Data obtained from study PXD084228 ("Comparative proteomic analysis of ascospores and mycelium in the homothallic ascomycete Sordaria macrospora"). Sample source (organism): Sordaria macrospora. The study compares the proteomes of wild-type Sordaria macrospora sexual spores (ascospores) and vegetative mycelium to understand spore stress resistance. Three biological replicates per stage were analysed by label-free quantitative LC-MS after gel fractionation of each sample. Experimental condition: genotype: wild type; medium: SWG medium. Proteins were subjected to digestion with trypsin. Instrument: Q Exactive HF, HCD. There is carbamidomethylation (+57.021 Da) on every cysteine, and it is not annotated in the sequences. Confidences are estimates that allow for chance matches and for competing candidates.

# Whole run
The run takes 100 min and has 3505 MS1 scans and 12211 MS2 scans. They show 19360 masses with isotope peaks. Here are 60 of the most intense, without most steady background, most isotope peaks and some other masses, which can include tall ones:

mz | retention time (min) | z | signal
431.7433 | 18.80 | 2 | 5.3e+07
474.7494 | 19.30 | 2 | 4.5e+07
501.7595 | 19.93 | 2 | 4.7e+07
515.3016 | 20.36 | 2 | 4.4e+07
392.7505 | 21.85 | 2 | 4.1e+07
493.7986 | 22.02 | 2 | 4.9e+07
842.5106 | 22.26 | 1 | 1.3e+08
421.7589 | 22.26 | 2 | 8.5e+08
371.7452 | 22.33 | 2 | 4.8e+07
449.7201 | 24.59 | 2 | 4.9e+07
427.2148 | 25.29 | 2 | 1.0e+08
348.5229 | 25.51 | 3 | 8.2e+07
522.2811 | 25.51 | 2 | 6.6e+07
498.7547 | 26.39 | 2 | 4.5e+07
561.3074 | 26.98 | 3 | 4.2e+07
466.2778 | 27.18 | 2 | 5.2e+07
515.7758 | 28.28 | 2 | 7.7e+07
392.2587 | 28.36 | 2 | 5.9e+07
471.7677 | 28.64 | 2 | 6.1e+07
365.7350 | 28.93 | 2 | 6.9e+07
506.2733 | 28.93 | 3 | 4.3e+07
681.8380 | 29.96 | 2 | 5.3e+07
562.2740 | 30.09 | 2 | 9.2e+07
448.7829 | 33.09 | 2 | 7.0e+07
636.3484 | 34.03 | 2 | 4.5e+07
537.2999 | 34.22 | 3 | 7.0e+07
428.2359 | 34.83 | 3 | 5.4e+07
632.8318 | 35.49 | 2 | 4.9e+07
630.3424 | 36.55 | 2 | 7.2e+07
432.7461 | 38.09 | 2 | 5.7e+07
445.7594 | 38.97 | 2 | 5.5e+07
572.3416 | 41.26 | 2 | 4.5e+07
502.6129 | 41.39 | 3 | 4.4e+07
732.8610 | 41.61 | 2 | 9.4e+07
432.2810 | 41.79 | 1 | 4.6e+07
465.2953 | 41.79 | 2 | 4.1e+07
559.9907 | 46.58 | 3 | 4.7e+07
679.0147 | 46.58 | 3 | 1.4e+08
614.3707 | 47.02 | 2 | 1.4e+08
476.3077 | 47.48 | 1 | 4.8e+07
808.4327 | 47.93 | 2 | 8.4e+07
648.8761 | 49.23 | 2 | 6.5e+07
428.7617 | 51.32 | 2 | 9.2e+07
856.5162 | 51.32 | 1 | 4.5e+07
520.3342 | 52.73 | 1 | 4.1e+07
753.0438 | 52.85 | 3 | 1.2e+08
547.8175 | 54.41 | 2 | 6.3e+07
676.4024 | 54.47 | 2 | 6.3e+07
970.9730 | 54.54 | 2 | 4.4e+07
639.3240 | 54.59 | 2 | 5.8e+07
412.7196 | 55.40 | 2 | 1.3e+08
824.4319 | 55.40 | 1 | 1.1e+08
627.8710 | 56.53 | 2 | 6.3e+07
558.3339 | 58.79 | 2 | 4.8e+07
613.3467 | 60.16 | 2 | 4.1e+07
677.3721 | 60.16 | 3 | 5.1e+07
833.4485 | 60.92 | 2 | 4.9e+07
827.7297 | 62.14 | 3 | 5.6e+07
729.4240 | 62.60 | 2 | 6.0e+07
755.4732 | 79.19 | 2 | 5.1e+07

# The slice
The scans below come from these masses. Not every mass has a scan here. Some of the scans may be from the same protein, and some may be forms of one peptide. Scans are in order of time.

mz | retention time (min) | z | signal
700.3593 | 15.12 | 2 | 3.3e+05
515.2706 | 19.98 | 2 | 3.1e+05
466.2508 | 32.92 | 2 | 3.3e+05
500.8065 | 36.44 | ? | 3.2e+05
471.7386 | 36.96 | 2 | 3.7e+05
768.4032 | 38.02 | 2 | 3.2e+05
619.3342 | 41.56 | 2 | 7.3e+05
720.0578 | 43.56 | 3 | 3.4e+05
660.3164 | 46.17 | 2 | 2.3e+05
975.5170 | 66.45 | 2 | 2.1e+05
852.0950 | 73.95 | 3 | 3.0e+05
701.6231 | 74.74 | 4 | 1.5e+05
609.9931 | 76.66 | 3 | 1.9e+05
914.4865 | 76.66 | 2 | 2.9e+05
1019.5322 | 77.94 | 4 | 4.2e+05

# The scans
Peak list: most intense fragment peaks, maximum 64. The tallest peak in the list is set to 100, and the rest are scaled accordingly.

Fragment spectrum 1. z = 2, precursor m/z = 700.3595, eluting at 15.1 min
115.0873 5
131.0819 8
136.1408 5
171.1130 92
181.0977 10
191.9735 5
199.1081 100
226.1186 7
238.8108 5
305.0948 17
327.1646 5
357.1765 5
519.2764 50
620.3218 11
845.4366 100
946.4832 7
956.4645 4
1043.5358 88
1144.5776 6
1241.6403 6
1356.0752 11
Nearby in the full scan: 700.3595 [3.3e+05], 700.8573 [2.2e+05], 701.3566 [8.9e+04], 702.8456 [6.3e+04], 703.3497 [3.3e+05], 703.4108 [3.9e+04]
Possible identities:
* SAPTPTPQTPSSTK | 99%
From: Ribosomal protein L9 domain-containing protein (SMACR_12605, A0A8S8ZSF0)
Fragment ions:
- a2, 131.0819
- int PT-CO, 171.1130
- int PT-H2O, 181.0977
- int PT, 199.1081
- int PQ, 226.1186
- int TPQ, 327.1646
- b4, 357.1765
- y5, 519.2764
- y6, 620.3218
- y8, 845.4366
- y9, 946.4832
- y10, 1043.5358
- y11, 1144.5776
- y12, 1241.6403

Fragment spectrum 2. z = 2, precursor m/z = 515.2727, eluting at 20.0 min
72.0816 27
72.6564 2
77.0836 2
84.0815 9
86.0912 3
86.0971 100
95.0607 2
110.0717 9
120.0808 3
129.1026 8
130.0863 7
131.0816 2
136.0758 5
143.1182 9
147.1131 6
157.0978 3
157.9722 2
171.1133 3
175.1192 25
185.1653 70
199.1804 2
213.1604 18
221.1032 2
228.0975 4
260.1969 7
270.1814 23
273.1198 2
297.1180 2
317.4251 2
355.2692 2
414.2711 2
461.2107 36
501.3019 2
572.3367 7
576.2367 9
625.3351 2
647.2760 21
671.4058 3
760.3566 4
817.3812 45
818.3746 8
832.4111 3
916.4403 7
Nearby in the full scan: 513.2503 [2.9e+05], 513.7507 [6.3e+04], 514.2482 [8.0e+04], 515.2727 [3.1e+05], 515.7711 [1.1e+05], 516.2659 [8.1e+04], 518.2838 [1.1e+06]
Possible identities:
* IVGLADGNDR | 99%
From: Ribosomal protein L9 domain-containing protein (SMACR_12605, A0A8S8ZSF0)
Fragment ions:
- imm V, 72.0816
- imm L/I, 86.0971
- int VG-CO, 129.1026
- int GL-CO, 143.1182
- int VG, 157.0978
- int GL, 171.1133
- y1, 175.1192
- a2, 185.1653
- b2, 213.1604
- b3, 270.1814
- y2-NH3, 273.1198
- y4, 461.2107
- y5, 576.2367
- y6, 647.2760
- y7, 760.3566
- y8, 817.3812
- y9, 916.4403
Probably co-isolated: GTSLVASPAVK, 2+, precursor 515.31. Ions: y1 147.1131, y4 414.2711, y5 501.3019, y6 572.3367, y7 671.4058

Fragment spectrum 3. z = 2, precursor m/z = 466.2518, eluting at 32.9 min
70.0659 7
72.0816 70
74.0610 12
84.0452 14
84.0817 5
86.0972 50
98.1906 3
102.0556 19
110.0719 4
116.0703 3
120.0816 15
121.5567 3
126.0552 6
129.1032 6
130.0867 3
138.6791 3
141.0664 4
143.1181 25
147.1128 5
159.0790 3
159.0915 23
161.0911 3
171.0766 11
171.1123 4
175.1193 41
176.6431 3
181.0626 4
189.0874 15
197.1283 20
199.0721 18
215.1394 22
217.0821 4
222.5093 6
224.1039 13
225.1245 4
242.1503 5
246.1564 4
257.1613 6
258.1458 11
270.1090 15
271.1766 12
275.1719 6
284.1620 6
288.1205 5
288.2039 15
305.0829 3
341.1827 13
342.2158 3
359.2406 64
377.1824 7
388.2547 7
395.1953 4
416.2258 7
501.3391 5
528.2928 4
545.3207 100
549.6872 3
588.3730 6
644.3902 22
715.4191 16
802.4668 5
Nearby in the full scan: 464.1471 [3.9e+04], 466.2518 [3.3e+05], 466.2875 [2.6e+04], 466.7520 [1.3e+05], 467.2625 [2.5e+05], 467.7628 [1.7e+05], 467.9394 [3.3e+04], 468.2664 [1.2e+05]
Possible identities:
* ESAVWALR | 90%
From: Small ribosomal subunit protein uS9m (SMACR_02672, A0A8S9A3G5)
Fragment ions:
- imm V, 72.0816
- imm E-H2O, 84.0452
- imm L/I, 86.0972
- a1, 102.0556
- int AV-CO, 143.1181
- imm W, 159.0915
- int AV, 171.1123
- y1, 175.1193
- a2, 189.0874
- b2-H2O, 199.0721
- b2, 217.0821
- int SAV, 258.1458
- b3-H2O, 270.1090
- y2-NH3, 271.1766
- b3, 288.1205
- y2, 288.2039
- y3-NH3, 342.2158
- y3, 359.2406
- y4-NH3, 528.2928
- y4, 545.3207
- y5, 644.3902
- y7, 802.4668

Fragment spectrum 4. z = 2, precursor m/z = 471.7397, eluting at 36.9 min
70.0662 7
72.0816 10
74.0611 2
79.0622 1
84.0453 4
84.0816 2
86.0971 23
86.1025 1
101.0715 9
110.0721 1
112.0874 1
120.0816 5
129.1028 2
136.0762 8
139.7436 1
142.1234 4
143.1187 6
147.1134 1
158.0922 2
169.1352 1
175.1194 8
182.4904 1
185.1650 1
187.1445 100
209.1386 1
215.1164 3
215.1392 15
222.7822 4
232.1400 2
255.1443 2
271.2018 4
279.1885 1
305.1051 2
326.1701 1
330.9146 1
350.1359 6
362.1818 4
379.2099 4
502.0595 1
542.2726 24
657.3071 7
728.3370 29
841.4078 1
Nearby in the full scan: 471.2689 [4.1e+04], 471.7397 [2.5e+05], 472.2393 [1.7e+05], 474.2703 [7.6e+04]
Possible identities:
* TLADYFGR | 99%
From: Small ribosomal subunit protein uS9m (SMACR_02672, A0A8S9A3G5)
Fragment ions:
- a1, 74.0611
- imm L/I, 86.0971
- imm R-NH3, 112.0874
- imm F, 120.0816
- imm Y, 136.0762
- y1-NH3, 158.0922
- y1, 175.1194
- a2, 187.1445
- y2-NH3, 215.1164
- b2, 215.1392
- y2, 232.1400
- int ADY, 350.1359
- y3-NH3, 362.1818
- y3, 379.2099
- y4, 542.2726
- y5, 657.3071
- y6, 728.3370

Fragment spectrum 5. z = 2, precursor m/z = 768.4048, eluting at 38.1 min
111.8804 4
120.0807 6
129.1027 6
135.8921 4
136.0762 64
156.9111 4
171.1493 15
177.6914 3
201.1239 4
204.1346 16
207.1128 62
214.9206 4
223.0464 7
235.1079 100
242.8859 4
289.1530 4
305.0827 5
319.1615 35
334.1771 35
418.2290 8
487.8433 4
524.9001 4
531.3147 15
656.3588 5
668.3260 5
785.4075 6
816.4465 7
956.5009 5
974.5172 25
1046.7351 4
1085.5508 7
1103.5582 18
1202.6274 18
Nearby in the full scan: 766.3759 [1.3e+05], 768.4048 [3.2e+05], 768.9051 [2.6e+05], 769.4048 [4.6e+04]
Possible identities:
* AYVVEGTGEVLVN[Deamidated]GK | 99%
From: Small ribosomal subunit protein uS9m (SMACR_02672, A0A8S9A3G5)
Fragment ions:
- y1-H2O, 129.1027
- imm Y, 136.0762
- y2, 204.1346
- a2, 207.1128
- b2, 235.1079
- y3, 319.1615
- b3, 334.1771
- y4, 418.2290
- y5, 531.3147
- y8, 816.4465
- y10-H2O, 956.5009
- y10, 974.5172
- y11-H2O, 1085.5508
- y11, 1103.5582
- y12, 1202.6274

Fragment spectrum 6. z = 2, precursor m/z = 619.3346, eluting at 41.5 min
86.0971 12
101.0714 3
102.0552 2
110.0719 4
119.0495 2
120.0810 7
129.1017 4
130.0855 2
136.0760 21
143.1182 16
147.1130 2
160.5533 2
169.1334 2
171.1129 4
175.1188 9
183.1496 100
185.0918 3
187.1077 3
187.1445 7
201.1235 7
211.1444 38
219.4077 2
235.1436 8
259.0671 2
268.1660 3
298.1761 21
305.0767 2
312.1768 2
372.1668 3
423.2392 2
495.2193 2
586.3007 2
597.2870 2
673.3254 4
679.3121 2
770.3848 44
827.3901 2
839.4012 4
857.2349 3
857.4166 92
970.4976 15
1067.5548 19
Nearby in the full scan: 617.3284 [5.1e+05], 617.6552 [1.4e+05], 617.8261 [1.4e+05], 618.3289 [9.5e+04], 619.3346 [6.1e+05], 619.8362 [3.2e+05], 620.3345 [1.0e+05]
Possible identities:
* AVPISPSYFTR | 99%
From: Small ribosomal subunit protein uS9m (SMACR_02672, A0A8S9A3G5)
Fragment ions:
- imm L/I, 86.0971
- imm F, 120.0810
- imm Y, 136.0760
- a2, 143.1182
- b2, 171.1129
- y1, 175.1188
- int PI-CO, 183.1496
- int SP, 185.0918
- int IS, 201.1235
- int PI, 211.1444
- b3, 268.1660
- int PIS, 298.1761
- y3, 423.2392
- y4, 586.3007
- y5, 673.3254
- y6, 770.3848
- y7-H2O, 839.4012
- y7, 857.4166
- y8, 970.4976
- y9, 1067.5548

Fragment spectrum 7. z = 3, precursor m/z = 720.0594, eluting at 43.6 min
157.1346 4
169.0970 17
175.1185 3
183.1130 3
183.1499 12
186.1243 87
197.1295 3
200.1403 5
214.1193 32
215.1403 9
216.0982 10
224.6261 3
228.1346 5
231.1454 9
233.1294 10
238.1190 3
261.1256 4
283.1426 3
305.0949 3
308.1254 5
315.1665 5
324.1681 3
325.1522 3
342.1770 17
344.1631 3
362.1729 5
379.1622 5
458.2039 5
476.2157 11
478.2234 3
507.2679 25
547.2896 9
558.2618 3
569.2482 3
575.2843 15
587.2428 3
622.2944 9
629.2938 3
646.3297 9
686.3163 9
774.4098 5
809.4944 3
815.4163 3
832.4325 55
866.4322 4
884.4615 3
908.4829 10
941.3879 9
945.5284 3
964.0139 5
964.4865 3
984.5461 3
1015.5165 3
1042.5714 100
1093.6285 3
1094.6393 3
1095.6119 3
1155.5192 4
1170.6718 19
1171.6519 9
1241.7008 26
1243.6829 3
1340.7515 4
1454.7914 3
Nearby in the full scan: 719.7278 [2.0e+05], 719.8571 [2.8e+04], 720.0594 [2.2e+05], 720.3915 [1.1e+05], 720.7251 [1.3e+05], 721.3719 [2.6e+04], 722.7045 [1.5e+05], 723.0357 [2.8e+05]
Possible identities:
* NVQPYTNVAKPIPIDQFGR as its M+1 isotope | 99%
From: Small ribosomal subunit protein uS9m (SMACR_02672, A0A8S9A3G5)
Fragment ions:
- y1, 175.1185
- a2, 186.1243
- int AK, 200.1403
- b2, 214.1193
- int TN, 216.0982
- int VQ, 228.1346
- int PY-CO, 233.1294
- int PY, 261.1256
- int TNV, 315.1665
- b3-H2O, 324.1681
- b3-NH3, 325.1522
- b3, 342.1770
- int PYT-H2O, 344.1631
- int PYT, 362.1729
- int YTN, 379.1622
- int PYTN, 476.2157
- y4, 507.2679
- int PYTNV, 575.2843
- y5, 622.2944
- b6-NH3, 686.3163
- y7-NH3, 815.4163
- y7, 832.4325
- y16^2+, 908.4829
- y8, 945.5284
- y17-NH3^2+, 964.0139
- y9, 1042.5714
- y10, 1170.6718
- y11, 1241.7008
- y12, 1340.7515
- y13, 1454.7914

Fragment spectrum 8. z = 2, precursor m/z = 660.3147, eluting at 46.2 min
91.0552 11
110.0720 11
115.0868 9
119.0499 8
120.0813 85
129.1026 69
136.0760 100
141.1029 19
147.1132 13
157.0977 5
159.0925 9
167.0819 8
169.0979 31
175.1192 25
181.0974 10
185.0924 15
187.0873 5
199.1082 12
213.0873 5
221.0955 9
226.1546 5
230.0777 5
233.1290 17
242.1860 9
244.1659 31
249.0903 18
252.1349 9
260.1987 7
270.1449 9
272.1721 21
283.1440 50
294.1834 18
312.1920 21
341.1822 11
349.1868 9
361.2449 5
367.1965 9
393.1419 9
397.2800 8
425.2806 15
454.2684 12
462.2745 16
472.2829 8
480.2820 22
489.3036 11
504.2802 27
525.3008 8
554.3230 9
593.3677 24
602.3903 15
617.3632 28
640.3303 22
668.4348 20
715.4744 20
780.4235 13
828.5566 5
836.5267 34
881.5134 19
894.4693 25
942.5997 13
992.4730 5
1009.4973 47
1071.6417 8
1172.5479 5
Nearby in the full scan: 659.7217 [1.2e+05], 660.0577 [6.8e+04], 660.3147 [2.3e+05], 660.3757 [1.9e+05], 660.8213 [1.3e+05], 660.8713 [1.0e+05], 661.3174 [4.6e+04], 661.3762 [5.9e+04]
Possible identities:
* FYDNYLSLER | 90%
From: Small ribosomal subunit protein uS9m (SMACR_02672, A0A8S9A3G5)
Fragment ions:
- imm F, 120.0813
- imm Y, 136.0760
- y1, 175.1192
- a2, 283.1440
- int YDN, 393.1419
- y4, 504.2802
- y5, 617.3632
- y6, 780.4235
- y7, 894.4693
- y8-NH3, 992.4730
- y8, 1009.4973
Probably co-isolated: M[Oxidation]TENILLQTLK, 2+, precursor 660.37. Ions: y1 147.1132, b2 249.0903, y2 260.1987, y3 361.2449, y4 489.3036, y5 602.3903, y6 715.4744, y7 828.5566, y8 942.5997, y9 1071.6417

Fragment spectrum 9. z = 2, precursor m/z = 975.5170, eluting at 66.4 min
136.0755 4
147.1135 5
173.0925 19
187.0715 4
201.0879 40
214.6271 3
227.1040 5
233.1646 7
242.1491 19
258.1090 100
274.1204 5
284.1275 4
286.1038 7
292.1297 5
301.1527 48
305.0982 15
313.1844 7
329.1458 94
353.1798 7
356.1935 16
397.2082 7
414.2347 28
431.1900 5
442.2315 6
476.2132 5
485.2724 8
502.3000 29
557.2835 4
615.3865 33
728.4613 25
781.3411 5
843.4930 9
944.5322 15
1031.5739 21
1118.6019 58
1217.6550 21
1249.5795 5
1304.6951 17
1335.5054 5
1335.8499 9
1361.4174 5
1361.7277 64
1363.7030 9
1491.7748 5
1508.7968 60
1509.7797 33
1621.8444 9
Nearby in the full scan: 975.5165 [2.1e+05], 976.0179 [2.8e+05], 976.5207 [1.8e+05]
Possible identities:
* AEGAIFGSVSSTDILNQIK | 99%
From: Ribosomal protein L9 domain-containing protein (SMACR_12605, A0A8S8ZSF0)
Fragment ions:
- y1, 147.1135
- a2, 173.0925
- int EG, 187.0715
- b2, 201.0879
- int QI, 242.1491
- b3, 258.1090
- int FGS-H2O, 274.1204
- int FGS, 292.1297
- a4, 301.1527
- b4, 329.1458
- int LNQ, 356.1935
- a5, 414.2347
- b5, 442.2315
- y4-NH3, 485.2724
- y4, 502.3000
- y5, 615.3865
- y6, 728.4613
- y7, 843.4930
- y8, 944.5322
- y9, 1031.5739
- y10, 1118.6019
- y11, 1217.6550
- y12, 1304.6951
- y13, 1361.7277
- y14-NH3, 1491.7748
- y14, 1508.7968

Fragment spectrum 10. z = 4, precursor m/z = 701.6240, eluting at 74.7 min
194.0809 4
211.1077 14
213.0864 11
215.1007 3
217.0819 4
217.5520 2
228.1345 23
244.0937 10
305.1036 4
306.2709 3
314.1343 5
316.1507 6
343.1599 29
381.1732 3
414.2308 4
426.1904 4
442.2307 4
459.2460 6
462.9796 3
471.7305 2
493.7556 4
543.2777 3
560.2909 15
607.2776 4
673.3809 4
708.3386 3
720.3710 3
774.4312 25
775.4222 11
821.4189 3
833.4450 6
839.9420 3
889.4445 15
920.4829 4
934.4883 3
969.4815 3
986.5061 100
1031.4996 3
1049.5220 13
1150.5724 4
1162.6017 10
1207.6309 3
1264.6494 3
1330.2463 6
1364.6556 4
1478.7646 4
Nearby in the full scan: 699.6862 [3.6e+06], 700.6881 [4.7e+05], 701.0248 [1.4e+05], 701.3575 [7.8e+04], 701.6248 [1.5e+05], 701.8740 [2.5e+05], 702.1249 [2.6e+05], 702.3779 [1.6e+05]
Possible identities:
* VQDVTPETAHALLSELIPDTLTFHR | 90%
From: Ribosomal protein L9 domain-containing protein (SMACR_12605, A0A8S8ZSF0)
Fragment ions:
- b2-NH3, 211.1077
- int PD, 213.0864
- int DV, 215.1007
- int SE, 217.0819
- b2, 228.1345
- int QD, 244.0937
- int PDT, 314.1343
- int DVT, 316.1507
- b3, 343.1599
- b4, 442.2307
- y3, 459.2460
- y8^2+, 493.7556
- b5, 543.2777
- y4, 560.2909
- y5, 673.3809
- y6, 774.4312
- y7, 889.4445
- y8-NH3, 969.4815
- y8, 986.5061

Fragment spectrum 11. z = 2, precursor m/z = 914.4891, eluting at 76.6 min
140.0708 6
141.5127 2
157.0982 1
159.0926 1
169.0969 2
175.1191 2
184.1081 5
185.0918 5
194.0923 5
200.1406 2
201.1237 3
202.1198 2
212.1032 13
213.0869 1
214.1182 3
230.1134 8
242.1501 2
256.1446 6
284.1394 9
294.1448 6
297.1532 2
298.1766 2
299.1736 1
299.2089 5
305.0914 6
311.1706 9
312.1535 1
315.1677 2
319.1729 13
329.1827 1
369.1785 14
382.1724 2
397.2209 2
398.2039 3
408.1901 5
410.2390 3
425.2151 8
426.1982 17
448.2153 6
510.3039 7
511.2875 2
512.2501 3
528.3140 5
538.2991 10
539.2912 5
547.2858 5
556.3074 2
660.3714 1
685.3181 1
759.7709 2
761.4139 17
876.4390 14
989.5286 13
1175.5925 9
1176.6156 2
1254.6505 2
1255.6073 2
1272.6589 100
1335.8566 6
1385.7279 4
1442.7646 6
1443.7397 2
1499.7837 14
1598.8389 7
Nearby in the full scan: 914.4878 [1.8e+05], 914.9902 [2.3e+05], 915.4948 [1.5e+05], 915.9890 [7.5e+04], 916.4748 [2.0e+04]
Possible identities:
* QTVGGLPWLDTLVEGSR | 99%
From: CENP-V/GFA domain-containing protein (SMACR_02294, A0A8S8ZJ60)
Fragment ions:
- int VG, 157.0982
- imm W, 159.0926
- y1, 175.1191
- int TV, 201.1237
- a2, 202.1198
- b2-H2O, 212.1032
- b2-NH3, 213.0869
- int VGG, 214.1182
- b2, 230.1134
- int PW-CO, 256.1446
- int PW, 284.1394
- b3-H2O, 311.1706
- b3-NH3, 312.1535
- int TVGG, 315.1677
- y3, 319.1729
- b3, 329.1827
- b4-NH3, 369.1785
- int LPW, 397.2209
- b5-H2O, 425.2151
- b5-NH3, 426.1982
- y4, 448.2153
- int LPWL, 510.3039
- int PWLD, 512.2501
- a6, 528.3140
- b6-H2O, 538.2991
- y5, 547.2858
- b6, 556.3074
- y6, 660.3714
- y7, 761.4139
- y8, 876.4390
- y9, 989.5286
- y10, 1175.5925
- y11-H2O, 1254.6505
- y11, 1272.6589
- y12, 1385.7279
- y13, 1442.7646
- y14, 1499.7837
- y15, 1598.8389

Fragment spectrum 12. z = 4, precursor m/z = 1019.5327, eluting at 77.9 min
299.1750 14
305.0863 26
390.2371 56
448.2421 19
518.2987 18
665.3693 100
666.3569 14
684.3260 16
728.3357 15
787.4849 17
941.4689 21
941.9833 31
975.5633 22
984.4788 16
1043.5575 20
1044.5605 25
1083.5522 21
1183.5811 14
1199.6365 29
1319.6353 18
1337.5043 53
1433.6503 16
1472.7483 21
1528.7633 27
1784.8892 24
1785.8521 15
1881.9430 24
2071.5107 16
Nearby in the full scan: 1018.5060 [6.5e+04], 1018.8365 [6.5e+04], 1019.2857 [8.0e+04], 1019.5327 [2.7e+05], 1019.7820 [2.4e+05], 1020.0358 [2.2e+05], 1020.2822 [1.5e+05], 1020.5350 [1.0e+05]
Possible identities:
* YIIQFPQQTTQTAQVIFNAPPSQCISHTSPLAAFLR as its M+1 isotope | 85%
From: CENP-V/GFA domain-containing protein (SMACR_02294, A0A8S8ZJ60)
Fragment ions:
- b3, 390.2371
- b4, 518.2987
- b5, 665.3693
- int PQQTTQ, 684.3260
- y7, 787.4849
- y17^2+, 941.4689
- y9, 975.5633
- y11, 1199.6365
- y13, 1472.7483
- y28^2+, 1528.7633
- y16, 1784.8892
- y17, 1881.9430

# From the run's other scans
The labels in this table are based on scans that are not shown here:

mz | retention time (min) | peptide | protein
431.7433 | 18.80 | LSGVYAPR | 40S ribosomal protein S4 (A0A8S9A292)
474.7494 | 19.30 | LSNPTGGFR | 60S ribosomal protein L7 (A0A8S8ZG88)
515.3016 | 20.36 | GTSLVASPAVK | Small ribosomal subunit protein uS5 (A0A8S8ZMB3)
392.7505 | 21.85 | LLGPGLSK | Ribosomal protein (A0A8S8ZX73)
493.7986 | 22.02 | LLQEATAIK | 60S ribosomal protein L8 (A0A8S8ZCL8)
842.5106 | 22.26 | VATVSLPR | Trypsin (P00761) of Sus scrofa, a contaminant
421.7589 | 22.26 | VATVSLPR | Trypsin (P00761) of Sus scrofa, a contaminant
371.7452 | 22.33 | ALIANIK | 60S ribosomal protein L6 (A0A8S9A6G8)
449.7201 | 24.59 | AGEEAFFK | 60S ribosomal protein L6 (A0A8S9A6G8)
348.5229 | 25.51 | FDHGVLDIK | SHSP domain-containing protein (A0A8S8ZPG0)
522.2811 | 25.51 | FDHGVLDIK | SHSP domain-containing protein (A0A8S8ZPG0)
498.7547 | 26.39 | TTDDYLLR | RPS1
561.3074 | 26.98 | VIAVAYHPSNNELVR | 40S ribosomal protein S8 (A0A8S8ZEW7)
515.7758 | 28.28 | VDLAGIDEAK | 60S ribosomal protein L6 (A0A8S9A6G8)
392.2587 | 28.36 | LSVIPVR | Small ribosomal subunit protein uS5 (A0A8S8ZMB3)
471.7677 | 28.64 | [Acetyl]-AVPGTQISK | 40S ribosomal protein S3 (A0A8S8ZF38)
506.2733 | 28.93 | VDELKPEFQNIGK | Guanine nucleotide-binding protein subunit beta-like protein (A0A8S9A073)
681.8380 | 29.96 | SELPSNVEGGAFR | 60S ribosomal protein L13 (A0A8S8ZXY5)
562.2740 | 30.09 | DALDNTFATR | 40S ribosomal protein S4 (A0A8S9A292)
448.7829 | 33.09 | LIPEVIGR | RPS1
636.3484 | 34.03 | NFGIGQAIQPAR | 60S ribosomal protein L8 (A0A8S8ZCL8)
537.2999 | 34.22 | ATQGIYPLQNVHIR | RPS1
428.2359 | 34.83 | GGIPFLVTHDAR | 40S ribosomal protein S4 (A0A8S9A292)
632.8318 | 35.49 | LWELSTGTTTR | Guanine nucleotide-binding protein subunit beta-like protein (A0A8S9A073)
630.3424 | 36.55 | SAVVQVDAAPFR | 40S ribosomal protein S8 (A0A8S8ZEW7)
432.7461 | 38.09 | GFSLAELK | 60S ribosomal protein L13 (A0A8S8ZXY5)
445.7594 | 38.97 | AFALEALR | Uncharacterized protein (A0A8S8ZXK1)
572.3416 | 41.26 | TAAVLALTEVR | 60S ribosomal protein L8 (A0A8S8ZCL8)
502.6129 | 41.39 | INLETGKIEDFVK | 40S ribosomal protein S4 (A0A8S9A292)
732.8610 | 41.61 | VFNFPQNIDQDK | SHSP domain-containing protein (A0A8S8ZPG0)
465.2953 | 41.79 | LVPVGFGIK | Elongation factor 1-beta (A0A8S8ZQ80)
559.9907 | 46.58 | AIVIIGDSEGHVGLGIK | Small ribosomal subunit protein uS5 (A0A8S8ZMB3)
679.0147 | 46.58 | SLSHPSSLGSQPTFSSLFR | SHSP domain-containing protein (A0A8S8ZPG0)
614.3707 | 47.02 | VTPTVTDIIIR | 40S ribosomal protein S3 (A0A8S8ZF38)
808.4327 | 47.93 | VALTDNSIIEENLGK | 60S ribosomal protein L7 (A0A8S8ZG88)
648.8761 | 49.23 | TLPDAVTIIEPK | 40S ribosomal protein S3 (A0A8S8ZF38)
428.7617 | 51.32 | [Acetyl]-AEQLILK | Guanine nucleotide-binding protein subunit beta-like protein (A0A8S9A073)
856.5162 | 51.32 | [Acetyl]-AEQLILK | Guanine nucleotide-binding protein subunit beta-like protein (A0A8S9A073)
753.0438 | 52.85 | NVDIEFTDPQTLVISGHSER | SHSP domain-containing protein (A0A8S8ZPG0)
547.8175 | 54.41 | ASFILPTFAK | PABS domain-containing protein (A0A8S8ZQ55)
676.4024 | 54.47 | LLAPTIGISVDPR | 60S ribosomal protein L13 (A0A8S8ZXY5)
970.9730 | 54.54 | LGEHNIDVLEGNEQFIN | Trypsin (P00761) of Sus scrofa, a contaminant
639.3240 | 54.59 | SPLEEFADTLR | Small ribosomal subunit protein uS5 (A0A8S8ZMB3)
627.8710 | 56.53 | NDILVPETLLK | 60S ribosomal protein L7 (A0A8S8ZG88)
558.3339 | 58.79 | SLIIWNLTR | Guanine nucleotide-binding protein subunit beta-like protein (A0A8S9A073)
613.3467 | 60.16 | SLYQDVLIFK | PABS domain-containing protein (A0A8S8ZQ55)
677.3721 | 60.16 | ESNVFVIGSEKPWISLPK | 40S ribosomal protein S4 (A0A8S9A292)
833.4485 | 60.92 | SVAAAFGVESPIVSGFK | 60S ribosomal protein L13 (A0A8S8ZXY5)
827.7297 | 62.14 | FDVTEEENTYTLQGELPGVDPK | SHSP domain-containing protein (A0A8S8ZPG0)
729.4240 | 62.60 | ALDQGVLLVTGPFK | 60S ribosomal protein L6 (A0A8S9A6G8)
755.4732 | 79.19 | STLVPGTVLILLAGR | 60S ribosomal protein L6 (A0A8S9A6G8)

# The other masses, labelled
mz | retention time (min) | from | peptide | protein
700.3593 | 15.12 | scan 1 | SAPTPTPQTPSSTK | Ribosomal protein L9 domain-containing protein (A0A8S8ZSF0)
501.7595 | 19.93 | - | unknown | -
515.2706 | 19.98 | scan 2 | IVGLADGNDR | Ribosomal protein L9 domain-containing protein (A0A8S8ZSF0)
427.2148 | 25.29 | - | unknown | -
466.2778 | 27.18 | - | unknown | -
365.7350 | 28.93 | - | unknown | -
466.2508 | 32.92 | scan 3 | ESAVWALR | Small ribosomal subunit protein uS9m (A0A8S9A3G5)
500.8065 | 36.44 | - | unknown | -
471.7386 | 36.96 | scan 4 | TLADYFGR | Small ribosomal subunit protein uS9m (A0A8S9A3G5)
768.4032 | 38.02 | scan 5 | AYVVEGTGEVLVN[Deamidated]GK | Small ribosomal subunit protein uS9m (A0A8S9A3G5)
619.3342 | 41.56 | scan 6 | AVPISPSYFTR | Small ribosomal subunit protein uS9m (A0A8S9A3G5)
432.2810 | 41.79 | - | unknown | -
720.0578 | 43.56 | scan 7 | NVQPYTNVAKPIPIDQFGR as its M+1 isotope | Small ribosomal subunit protein uS9m (A0A8S9A3G5)
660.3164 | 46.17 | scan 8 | FYDNYLSLER | Small ribosomal subunit protein uS9m (A0A8S9A3G5)
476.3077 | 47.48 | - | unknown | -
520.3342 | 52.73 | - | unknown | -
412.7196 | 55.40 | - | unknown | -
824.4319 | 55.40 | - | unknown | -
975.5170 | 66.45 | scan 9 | AEGAIFGSVSSTDILNQIK | Ribosomal protein L9 domain-containing protein (A0A8S8ZSF0)
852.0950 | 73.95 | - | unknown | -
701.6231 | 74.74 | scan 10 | VQDVTPETAHALLSELIPDTLTFHR | Ribosomal protein L9 domain-containing protein (A0A8S8ZSF0)
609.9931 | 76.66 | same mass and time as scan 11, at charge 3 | QTVGGLPWLDTLVEGSR | CENP-V/GFA domain-containing protein (A0A8S8ZJ60)
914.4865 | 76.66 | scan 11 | QTVGGLPWLDTLVEGSR | CENP-V/GFA domain-containing protein (A0A8S8ZJ60)
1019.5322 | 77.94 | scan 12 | YIIQFPQQTTQTAQVIFNAPPSQCISHTSPLAAFLR as its M+1 isotope | CENP-V/GFA domain-containing protein (A0A8S8ZJ60)

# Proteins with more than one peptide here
- Scans 1, 2, 9 and 10: 4 peptides of Ribosomal protein L9 domain-containing protein (SMACR_12605, A0A8S8ZSF0). These scans cover residues 158-182, 207-239 and 260-269 of its 299 residues.
- Scans 3, 4, 5, 6, 7 and 8: 6 peptides of Small ribosomal subunit protein uS9m (SMACR_02672, A0A8S9A3G5). These scans cover residues 79-89, 93-102, 174-192, 206-228 and 233-240 of its 317 residues.
- Scans 11 and 12: 2 peptides of CENP-V/GFA domain-containing protein (SMACR_02294, A0A8S8ZJ60). These scans cover residues 18-53 and 163-179 of its 242 residues.